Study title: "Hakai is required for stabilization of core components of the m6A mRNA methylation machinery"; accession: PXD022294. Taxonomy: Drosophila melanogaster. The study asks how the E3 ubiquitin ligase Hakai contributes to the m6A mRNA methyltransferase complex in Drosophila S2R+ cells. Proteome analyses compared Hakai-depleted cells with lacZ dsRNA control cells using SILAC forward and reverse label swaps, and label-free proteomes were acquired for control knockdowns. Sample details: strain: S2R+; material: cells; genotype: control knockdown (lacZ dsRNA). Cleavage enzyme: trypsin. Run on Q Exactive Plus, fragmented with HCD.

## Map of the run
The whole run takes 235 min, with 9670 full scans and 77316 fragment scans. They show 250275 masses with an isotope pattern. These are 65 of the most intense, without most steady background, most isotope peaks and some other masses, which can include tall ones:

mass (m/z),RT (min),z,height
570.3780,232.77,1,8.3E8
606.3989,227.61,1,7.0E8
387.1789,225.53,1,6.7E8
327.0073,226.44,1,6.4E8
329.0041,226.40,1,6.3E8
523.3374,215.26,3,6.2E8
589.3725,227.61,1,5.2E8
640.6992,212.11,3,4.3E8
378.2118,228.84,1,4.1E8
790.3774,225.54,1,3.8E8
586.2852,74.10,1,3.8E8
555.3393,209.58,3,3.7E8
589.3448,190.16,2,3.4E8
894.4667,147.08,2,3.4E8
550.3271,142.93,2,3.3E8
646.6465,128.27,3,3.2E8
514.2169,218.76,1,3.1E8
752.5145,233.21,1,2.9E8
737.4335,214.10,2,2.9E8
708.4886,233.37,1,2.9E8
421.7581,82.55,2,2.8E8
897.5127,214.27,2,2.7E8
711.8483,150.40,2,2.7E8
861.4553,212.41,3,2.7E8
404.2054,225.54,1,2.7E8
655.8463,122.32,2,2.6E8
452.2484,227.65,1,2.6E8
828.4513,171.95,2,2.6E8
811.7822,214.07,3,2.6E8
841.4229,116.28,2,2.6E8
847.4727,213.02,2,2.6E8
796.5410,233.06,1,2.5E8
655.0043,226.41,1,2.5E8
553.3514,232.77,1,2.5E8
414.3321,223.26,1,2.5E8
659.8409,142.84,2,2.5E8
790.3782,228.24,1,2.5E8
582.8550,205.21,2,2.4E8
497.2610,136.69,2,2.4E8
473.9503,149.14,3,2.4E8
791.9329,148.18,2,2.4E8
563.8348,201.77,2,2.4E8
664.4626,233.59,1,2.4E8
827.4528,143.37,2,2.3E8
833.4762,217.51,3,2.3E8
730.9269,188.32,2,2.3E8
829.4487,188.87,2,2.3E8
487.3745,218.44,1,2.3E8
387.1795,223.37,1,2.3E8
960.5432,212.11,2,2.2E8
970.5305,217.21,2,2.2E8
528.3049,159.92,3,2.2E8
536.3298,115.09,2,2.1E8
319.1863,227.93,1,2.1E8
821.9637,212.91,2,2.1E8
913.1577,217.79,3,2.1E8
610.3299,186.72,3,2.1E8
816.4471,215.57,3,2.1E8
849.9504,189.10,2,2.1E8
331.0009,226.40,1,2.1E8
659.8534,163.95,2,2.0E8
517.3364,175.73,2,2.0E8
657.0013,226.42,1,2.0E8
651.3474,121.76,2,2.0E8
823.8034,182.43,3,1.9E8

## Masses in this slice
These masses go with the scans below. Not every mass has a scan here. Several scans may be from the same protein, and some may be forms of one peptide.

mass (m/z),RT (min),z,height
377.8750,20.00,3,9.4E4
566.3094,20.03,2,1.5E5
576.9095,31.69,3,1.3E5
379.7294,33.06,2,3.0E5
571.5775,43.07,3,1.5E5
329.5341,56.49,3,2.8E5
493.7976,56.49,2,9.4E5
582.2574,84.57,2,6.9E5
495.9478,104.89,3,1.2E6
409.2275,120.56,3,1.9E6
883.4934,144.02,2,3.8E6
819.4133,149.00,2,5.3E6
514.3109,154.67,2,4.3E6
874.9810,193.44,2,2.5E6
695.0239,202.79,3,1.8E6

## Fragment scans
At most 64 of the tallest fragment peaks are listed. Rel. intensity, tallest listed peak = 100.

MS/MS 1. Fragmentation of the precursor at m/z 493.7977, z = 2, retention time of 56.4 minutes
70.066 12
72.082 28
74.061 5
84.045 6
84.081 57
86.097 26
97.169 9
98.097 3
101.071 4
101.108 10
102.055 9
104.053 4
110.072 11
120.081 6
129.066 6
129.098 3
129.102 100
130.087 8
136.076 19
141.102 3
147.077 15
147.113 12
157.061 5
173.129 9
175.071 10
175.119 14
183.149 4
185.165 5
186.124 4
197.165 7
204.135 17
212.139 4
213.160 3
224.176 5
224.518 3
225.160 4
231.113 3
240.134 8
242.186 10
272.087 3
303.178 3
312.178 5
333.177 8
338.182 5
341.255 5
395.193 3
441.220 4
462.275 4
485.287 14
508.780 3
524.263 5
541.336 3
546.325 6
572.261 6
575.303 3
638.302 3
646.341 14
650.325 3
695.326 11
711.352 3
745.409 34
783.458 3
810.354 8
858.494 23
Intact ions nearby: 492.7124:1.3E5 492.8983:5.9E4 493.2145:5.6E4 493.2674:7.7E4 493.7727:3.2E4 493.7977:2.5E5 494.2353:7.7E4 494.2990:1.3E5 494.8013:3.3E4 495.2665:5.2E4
Interpretation: KLVAEIEGK
Confidence in the match: almost certain
Protein: Kinesin-like protein costa (cos, O16844)
Fragment assignments:
immonium V: 72.082
immonium E-H2O: 84.045
immonium K-NH3: 84.081
immonium L/I: 86.097
a1: 101.108
immonium E: 102.055
y1-H2O: 129.102
y1-NH3: 130.087
y1: 147.113
y2-H2O: 186.124
y2: 204.135
b2-H2O: 224.176
b2-NH3: 225.160
b2: 242.186
y3: 333.177
b3: 341.255
parent-NH3^2+: 485.287
b5: 541.336
y5: 575.303
y6: 646.341
y7: 745.409
b7: 783.458
y8: 858.494

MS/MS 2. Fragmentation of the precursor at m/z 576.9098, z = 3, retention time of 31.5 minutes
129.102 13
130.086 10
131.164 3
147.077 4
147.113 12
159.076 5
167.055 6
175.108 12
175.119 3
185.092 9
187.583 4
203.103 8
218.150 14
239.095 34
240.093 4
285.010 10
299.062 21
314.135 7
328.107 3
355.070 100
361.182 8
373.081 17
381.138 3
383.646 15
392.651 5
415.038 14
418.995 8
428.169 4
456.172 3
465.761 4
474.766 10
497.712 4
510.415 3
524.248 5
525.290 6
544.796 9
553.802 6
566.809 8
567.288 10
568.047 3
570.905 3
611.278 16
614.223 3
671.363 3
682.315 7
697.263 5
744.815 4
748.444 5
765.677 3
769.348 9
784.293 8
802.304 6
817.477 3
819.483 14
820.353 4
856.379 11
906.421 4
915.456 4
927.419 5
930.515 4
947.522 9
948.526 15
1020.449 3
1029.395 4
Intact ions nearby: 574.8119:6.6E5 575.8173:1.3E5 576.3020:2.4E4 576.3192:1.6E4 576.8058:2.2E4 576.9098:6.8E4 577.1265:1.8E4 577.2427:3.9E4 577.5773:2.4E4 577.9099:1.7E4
Interpretation: HM[Oxidation]AEETSASSASYGER
Confidence in the match: almost certain
Protein: Kinesin-like protein costa (cos, O16844)
Fragment assignments:
y1: 175.119
y3: 361.182
b7-H2O^2+: 392.651
b8-H2O^2+: 428.169
y4: 524.248
parent-H2O^3+: 570.905
y5: 611.278
b5: 614.223
y6: 682.315
b6-H2O: 697.263
y7: 769.348
b7-H2O: 784.293
b7: 802.304
y8: 856.379
y9: 927.419
b10-H2O: 1029.395

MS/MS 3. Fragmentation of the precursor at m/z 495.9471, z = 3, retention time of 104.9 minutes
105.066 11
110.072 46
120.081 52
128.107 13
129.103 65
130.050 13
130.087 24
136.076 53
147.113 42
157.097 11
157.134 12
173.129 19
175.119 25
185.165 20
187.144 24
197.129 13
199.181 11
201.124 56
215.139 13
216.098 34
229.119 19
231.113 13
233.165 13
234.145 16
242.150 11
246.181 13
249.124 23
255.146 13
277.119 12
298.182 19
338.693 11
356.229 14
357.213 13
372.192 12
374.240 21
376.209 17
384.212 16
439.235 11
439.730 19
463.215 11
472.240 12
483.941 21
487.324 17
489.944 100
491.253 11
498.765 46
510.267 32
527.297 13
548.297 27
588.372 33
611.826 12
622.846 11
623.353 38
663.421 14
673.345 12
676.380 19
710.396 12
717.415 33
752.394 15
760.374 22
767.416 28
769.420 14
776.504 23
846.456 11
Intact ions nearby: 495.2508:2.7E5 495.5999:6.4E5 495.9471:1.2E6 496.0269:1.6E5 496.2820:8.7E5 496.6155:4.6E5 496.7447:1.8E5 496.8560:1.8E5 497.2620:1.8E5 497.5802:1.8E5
Interpretation: QLREIEETIQVK
Confidence in the match: almost certain
Protein: Kinesin-like protein costa (cos, O16844)
Fragment assignments:
y1-H2O: 129.103
y1-NH3: 130.087
y1: 147.113
b2: 242.150
y2: 246.181
b4-H2O^2+: 255.146
y3-H2O: 356.229
y3-NH3: 357.213
y3: 374.240
b6-H2O^2+: 376.209
ETIQ internal: 472.240
y4: 487.324
parent-H2O^3+: 489.944
b8-H2O^2+: 491.253
b4-NH3: 510.267
b4: 527.297
y5: 588.372
b10-H2O^2+: 611.826
y10^2+: 622.846
b5-NH3: 623.353
y6: 717.415
b6-NH3: 752.394
b6: 769.420
y7: 846.456

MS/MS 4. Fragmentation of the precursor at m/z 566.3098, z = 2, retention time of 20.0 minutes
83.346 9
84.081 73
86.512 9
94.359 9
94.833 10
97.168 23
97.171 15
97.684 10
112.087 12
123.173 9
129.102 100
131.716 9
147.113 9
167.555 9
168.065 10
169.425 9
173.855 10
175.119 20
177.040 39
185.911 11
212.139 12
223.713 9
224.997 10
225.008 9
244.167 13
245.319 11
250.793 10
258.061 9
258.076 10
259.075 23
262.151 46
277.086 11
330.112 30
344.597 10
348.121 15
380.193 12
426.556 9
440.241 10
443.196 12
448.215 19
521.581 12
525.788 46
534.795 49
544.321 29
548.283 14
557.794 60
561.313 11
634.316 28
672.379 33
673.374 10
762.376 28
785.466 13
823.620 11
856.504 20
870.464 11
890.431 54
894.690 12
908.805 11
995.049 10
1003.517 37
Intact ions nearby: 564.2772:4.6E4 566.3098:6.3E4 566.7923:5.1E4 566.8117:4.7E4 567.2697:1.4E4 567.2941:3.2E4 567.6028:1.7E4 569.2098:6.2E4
Interpretation: KLQQSVGESR
Confidence in the match: almost certain
Protein: Kinesin-like protein costa (cos, O16844)
Fragment assignments:
immonium K-NH3: 84.081
immonium R-NH3: 112.087
y1: 175.119
y2: 262.151
y4: 448.215
parent-NH3^2+: 557.794
y6: 634.316
y7: 762.376
b8: 870.464
y8: 890.431
y9: 1003.517
Likely also present: EM[Oxidation]ALQSGRPK (2+), giving y1 147.113, y2 244.167, b2 277.086, b3 348.121, y5 544.321, y6 672.379, y7 785.466, y8 856.504

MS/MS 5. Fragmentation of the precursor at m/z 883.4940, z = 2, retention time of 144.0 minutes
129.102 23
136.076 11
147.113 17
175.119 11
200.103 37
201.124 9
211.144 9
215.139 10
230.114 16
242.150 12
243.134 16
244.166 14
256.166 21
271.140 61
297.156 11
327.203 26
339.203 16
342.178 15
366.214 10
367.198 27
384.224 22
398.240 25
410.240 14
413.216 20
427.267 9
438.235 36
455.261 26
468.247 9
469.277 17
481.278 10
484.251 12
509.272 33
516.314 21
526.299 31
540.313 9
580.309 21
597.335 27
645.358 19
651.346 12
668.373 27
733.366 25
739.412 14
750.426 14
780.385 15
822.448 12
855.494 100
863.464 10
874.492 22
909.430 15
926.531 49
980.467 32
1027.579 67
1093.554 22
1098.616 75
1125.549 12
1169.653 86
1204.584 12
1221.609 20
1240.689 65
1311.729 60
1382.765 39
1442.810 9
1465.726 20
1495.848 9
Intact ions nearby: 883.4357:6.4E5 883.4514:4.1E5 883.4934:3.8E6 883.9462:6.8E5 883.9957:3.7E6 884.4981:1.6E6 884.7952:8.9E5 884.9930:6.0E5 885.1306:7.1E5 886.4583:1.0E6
Interpretation: QAALAAAAATAPIEQLQK
Confidence in the match: almost certain
Protein: Kinesin-like protein costa (cos, O16844)
Fragment assignments:
y1-H2O: 129.102
y1: 147.113
b2: 200.103
PI internal: 211.144
IE-CO internal: 215.139
QL internal: 242.150
IE internal: 243.134
AAL internal: 256.166
b3: 271.140
AALA internal: 327.203
b4-H2O: 366.214
b4-NH3: 367.198
b4: 384.224
a5: 427.267
b5-NH3: 438.235
b5: 455.261
PIEQ internal: 468.247
b6-NH3: 509.272
y4: 516.314
b6: 526.299
b7-NH3: 580.309
b7: 597.335
y5: 645.358
b8-NH3: 651.346
b8: 668.373
b9: 739.412
b10-H2O: 822.448
y7: 855.494
parent-H2O^2+: 874.492
y8: 926.531
y9: 1027.579
y10: 1098.616
y11: 1169.653
y12: 1240.689
y13: 1311.729
y14: 1382.765
y15: 1495.848

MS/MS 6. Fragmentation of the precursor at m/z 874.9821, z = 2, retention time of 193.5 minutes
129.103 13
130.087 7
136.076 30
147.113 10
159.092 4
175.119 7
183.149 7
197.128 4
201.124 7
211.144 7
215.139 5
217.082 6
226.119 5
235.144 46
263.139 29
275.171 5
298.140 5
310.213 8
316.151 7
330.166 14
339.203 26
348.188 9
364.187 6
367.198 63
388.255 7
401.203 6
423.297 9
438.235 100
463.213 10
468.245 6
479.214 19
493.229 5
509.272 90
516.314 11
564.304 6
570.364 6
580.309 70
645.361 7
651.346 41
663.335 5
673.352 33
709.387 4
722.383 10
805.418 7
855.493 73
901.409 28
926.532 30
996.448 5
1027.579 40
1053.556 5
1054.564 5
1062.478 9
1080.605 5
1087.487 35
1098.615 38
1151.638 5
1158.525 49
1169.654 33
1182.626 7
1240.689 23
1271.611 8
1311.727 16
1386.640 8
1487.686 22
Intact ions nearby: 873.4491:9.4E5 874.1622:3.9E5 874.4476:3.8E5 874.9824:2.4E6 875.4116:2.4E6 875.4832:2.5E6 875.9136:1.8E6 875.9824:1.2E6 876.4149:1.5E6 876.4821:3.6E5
Compared with scan 5, the neutral mass is about 17.02 Da lighter. Recurring here: scan 5's y5, y7, y8, y9, y10, y11, y12 and y13. Moved by the same mass: scan 5's b4 to 367.198, b5 to 438.235, b6 to 509.272, b7 to 580.309, b8 to 651.346.
Interpretation: [Gln->pyro-Glu]-QAALAAAAATAPIEQLQK
Confidence in the match: almost certain
Protein: Kinesin-like protein costa (cos, O16844)
Fragment assignments:
y1-H2O: 129.103
y1-NH3: 130.087
y1: 147.113
PI-CO internal: 183.149
PI internal: 211.144
a3: 226.119
y2: 275.171
a4: 339.203
b4: 367.198
y3: 388.255
b5: 438.235
PIEQ internal: 468.245
b6: 509.272
y4: 516.314
b7: 580.309
y5: 645.361
b8: 651.346
PIEQLQ internal: 709.387
b9: 722.383
b10-H2O: 805.418
y7: 855.493
y8: 926.532
y9: 1027.579
y10-H2O: 1080.605
y10: 1098.615
y11-H2O: 1151.638
y11: 1169.654
y12: 1240.689
y13: 1311.727
Likely also present: YVTDIAWC[Nethylmaleimide]PLDSNK (2+), giving b2 263.139, y3 348.188, b3 364.187, y4 463.213, b4 479.214, b6 663.335, y6 673.352, y7 901.409, y8 1087.487, y9 1158.525, y10 1271.611, y11 1386.640, y12 1487.686

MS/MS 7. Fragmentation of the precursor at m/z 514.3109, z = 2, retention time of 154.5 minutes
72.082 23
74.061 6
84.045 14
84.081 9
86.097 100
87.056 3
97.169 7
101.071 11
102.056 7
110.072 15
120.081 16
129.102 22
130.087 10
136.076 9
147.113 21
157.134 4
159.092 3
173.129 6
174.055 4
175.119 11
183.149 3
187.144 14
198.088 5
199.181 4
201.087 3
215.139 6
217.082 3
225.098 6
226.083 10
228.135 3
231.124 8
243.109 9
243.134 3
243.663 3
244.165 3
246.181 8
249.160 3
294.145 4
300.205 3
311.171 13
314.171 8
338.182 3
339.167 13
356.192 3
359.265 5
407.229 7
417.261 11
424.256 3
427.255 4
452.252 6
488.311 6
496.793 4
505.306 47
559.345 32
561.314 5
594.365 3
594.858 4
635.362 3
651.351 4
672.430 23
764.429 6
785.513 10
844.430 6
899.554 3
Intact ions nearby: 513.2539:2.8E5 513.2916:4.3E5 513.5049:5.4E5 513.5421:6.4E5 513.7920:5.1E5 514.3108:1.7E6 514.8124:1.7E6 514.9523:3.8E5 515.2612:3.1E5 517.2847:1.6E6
Interpretation: QNIIAELVK
Confidence in the match: almost certain
Protein: Kinesin-like protein costa (cos, O16844)
Fragment assignments:
immonium V: 72.082
immonium E-H2O: 84.045
immonium K-NH3: 84.081
immonium L/I: 86.097
immonium N: 87.056
a1: 101.071
immonium E: 102.056
y1-H2O: 129.102
y1-NH3: 130.087
y1: 147.113
AE internal: 201.087
EL-CO internal: 215.139
b2-H2O: 225.098
b2-NH3: 226.083
NI internal: 228.135
b2: 243.109
EL internal: 243.134
y2: 246.181
IAE internal: 314.171
b3-H2O: 338.182
b3-NH3: 339.167
b3: 356.192
y3: 359.265
IIAE internal: 427.255
b4-NH3: 452.252
y4: 488.311
parent-H2O^2+: 505.306
y5: 559.345
b6-H2O: 651.351
y6: 672.430
b7-H2O: 764.429
y7: 785.513
y8: 899.554

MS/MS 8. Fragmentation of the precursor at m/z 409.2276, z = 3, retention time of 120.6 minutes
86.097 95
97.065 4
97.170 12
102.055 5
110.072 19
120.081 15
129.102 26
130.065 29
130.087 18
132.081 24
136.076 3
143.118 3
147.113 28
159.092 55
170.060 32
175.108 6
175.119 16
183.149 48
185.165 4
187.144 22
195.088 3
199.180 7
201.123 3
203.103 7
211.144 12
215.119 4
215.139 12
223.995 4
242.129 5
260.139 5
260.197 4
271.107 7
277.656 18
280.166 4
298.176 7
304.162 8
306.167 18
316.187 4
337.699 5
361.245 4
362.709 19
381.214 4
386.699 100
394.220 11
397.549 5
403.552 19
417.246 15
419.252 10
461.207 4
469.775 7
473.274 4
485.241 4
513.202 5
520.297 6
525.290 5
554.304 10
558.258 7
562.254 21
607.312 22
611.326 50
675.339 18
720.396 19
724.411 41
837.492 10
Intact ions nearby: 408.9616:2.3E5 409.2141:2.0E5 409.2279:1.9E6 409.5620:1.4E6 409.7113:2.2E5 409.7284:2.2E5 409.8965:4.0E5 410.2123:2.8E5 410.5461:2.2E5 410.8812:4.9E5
Interpretation: WTTIIGHLER
Confidence in the match: almost certain
Protein: Kinesin-like protein costa (cos, O16844)
Fragment assignments:
immonium L/I: 86.097
immonium E: 102.055
immonium H: 110.072
immonium W: 159.092
TT-CO internal: 175.108
y1: 175.119
TI-CO internal: 187.144
GH internal: 195.088
TT internal: 203.103
TI internal: 215.139
a2: 260.139
y4^2+: 277.656
TTI-H2O internal: 298.176
y2: 304.162
y5^2+: 306.167
TTI internal: 316.187
y6^2+: 362.709
parent-NH3^3+: 403.552
y3: 417.246
y7^2+: 419.252
y8^2+: 469.775
y9^2+: 520.297
y4: 554.304
y5: 611.326
y6: 724.411
y7: 837.492

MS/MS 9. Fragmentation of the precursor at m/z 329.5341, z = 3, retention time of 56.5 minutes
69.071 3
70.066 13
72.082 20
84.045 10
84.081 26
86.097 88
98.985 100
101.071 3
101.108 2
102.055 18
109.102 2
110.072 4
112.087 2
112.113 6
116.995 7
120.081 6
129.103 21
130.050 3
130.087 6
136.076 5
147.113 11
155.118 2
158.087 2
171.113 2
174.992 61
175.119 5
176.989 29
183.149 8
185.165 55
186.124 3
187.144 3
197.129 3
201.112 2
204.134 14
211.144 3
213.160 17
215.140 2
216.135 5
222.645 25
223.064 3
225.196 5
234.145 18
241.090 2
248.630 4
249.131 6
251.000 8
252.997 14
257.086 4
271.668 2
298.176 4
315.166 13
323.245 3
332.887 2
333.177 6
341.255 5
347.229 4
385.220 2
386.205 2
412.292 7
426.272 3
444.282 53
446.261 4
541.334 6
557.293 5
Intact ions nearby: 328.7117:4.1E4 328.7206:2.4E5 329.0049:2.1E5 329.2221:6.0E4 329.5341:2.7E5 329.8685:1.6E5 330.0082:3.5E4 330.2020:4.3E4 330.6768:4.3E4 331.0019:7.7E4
The same neutral mass as scan 1, in a different charge state and at about the same time. Recurring here: that scan's b3, b5, y1, y2 and y3.
Interpretation: KLVAEIEGK
Confidence in the match: almost certain
Protein: Kinesin-like protein costa (cos, O16844)
Fragment assignments:
immonium V: 72.082
immonium E-H2O: 84.045
immonium K-NH3: 84.081
immonium L/I: 86.097
a1: 101.108
immonium E: 102.055
y1-H2O: 129.103
y1-NH3: 130.087
y1: 147.113
y3-H2O^2+: 158.087
y2-H2O: 186.124
y2: 204.134
y3-H2O: 315.166
b3-H2O: 323.245
y3: 333.177
b3: 341.255
b4: 412.292
y4: 446.261
b5: 541.334
y5-H2O: 557.293

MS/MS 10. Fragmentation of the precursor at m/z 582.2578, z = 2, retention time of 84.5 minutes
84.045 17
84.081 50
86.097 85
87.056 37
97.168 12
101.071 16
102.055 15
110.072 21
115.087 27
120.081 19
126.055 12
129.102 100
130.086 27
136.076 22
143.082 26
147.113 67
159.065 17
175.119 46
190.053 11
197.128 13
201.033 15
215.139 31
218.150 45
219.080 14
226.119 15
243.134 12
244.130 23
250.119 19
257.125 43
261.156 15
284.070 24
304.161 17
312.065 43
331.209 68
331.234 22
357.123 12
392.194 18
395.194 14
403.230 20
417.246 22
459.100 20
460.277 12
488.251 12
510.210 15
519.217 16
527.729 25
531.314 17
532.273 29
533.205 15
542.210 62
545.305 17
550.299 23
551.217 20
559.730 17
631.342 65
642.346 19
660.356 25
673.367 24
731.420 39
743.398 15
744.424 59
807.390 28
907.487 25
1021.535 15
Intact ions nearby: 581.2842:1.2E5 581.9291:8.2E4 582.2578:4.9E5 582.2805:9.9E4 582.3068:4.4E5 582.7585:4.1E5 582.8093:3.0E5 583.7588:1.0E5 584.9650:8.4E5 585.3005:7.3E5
Interpretation: C[Nethylmaleimide]QM[Oxidation]EAELAK
Confidence in the match: almost certain
Protein: Kinesin-like protein costa (cos, O16844)
Fragment assignments:
immonium E-H2O: 84.045
immonium K-NH3: 84.081
immonium L/I: 86.097
immonium Q: 101.071
immonium E: 102.055
y1-H2O: 129.102
y1-NH3: 130.086
y1: 147.113
y2: 218.150
y3: 331.234
b2: 357.123
y7-H2O^2+: 395.194
y4: 460.277
y5: 531.314
y6-H2O: 642.346
y6: 660.356
y7-CH4SO: 743.398
y7: 807.390

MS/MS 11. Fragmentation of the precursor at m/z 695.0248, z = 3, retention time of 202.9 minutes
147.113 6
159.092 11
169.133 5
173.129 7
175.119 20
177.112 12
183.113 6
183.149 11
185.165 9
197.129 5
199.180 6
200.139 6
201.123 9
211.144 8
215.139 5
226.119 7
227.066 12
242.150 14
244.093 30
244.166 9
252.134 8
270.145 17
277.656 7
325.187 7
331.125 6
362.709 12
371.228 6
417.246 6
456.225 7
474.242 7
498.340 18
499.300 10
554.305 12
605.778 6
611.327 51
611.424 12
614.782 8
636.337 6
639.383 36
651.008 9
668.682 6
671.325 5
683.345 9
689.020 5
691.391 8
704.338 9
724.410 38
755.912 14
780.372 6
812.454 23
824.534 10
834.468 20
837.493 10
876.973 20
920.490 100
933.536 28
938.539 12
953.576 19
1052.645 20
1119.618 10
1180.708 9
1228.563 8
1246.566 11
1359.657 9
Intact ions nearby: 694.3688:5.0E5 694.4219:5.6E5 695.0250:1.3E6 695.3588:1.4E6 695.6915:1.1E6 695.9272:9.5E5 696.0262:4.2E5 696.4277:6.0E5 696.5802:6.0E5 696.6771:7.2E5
Compared with scan 8, this peptide measures about 857.39 Da heavier. The peaks in common include scan 8's y1, y3, y4, y4^2+, y5, y6, y6^2+ and y7.
Interpretation: DQSEIERWTTIIGHLER
Confidence in the match: almost certain
Protein: Kinesin-like protein costa (cos, O16844)
Fragment assignments:
immonium W: 159.092
y1: 175.119
TI-H2O internal: 197.129
TI internal: 215.139
b2-NH3: 227.066
b2: 244.093
y4^2+: 277.656
b3: 331.125
y6^2+: 362.709
y3: 417.246
y4: 554.305
y5: 611.327
b10-H2O^2+: 614.782
b11-H2O^2+: 671.325
parent-H2O^3+: 689.020
y11^2+: 691.391
y6: 724.410
y12^2+: 755.912
y13^2+: 812.454
y7: 837.493
y14^2+: 876.973
y15^2+: 920.490
y8: 938.539
b10-H2O: 1228.563
b10: 1246.566
b11: 1359.657

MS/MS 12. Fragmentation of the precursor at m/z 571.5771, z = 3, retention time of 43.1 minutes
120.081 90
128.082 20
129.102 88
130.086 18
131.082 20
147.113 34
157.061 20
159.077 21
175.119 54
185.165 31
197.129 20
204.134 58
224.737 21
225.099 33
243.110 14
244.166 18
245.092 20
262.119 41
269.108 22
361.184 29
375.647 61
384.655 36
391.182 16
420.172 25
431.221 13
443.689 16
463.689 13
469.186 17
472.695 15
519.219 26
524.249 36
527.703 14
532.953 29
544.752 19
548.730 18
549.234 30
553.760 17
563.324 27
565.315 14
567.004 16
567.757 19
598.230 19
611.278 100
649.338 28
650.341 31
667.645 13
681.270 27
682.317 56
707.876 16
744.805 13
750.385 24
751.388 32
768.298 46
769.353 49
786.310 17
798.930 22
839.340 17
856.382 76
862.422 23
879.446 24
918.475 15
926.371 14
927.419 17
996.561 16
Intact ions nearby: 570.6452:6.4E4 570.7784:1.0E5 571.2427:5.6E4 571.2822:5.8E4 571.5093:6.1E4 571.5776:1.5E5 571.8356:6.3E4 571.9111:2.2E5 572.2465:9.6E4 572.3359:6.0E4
Compared with scan 2, the neutral mass is about 16.00 Da lighter. Recurring here: scan 2's y1, y3, y4, y5, y6, y7, y8 and y9. Moved by the same mass: that scan's b5 to 598.230, b7 to 786.310.
Interpretation: HMAEETSASSASYGER
Confidence in the match: almost certain
Protein: Kinesin-like protein costa (cos, O16844)
Fragment assignments:
y1: 175.119
b2: 269.108
y3: 361.184
b7-H2O^2+: 384.655
b8-H2O^2+: 420.172
b9-H2O^2+: 463.689
b4: 469.186
b9^2+: 472.695
y4: 524.249
b5: 598.230
y5: 611.278
b6-H2O: 681.270
y6: 682.317
b7-H2O: 768.298
y7: 769.353
b7: 786.310
b8-H2O: 839.340
y8: 856.382
b9-H2O: 926.371
y9: 927.419

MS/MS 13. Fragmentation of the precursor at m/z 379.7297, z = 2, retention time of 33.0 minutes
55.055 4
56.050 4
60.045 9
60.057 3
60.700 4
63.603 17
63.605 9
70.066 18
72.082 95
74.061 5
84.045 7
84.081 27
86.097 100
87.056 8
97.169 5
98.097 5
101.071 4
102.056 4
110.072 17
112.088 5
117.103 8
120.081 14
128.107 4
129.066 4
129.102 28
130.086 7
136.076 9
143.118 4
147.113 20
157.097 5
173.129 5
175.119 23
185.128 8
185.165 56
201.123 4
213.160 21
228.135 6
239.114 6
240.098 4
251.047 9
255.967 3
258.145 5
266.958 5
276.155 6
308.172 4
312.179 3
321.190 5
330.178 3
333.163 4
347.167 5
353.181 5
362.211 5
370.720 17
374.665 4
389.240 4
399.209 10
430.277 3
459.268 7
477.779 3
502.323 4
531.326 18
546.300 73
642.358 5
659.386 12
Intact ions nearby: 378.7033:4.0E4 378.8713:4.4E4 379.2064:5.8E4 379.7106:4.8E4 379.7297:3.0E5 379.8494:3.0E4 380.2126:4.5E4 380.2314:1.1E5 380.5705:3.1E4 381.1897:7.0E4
Interpretation: VLSNAVR
Confidence in the match: highly likely
Protein: Kinesin-like protein costa (cos, O16844)
Fragment assignments:
immonium S: 60.045
immonium V: 72.082
immonium L/I: 86.097
immonium N: 87.056
immonium R-NH3: 112.088
LS-CO internal: 173.129
y1: 175.119
a2: 185.165
LS internal: 201.123
b2: 213.160
y6-H2O^2+: 321.190
y4: 459.268
y5: 546.300
y6-NH3: 642.358
y6: 659.386

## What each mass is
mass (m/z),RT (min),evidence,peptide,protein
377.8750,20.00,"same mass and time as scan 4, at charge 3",KLQQSVGESR,cos
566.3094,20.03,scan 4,KLQQSVGESR,cos
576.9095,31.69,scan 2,HM[Oxidation]AEETSASSASYGER,cos
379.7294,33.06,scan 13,VLSNAVR,cos
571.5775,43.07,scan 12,HMAEETSASSASYGER,cos
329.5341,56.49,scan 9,KLVAEIEGK,cos
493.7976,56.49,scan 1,KLVAEIEGK,cos
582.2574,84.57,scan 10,C[Nethylmaleimide]QM[Oxidation]EAELAK,cos
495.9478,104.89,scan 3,QLREIEETIQVK,cos
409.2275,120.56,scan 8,WTTIIGHLER,cos
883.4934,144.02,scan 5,QAALAAAAATAPIEQLQK,cos
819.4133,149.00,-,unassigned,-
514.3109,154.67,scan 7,QNIIAELVK,cos
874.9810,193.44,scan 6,[Gln->pyro-Glu]-QAALAAAAATAPIEQLQK,cos
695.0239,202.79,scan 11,DQSEIERWTTIIGHLER,cos

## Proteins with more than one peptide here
- Scans 1, 2, 3, 4, 5, 6, 7, 8, 9, 10, 11, 12 and 13: 10 peptides of Kinesin-like protein costa (cos, O16844). These scans cover residues 645-662, 666-674, 677-697, 736-752, 773-782, 800-808, 1000-1006 and 1033-1048 of its 1201 residues.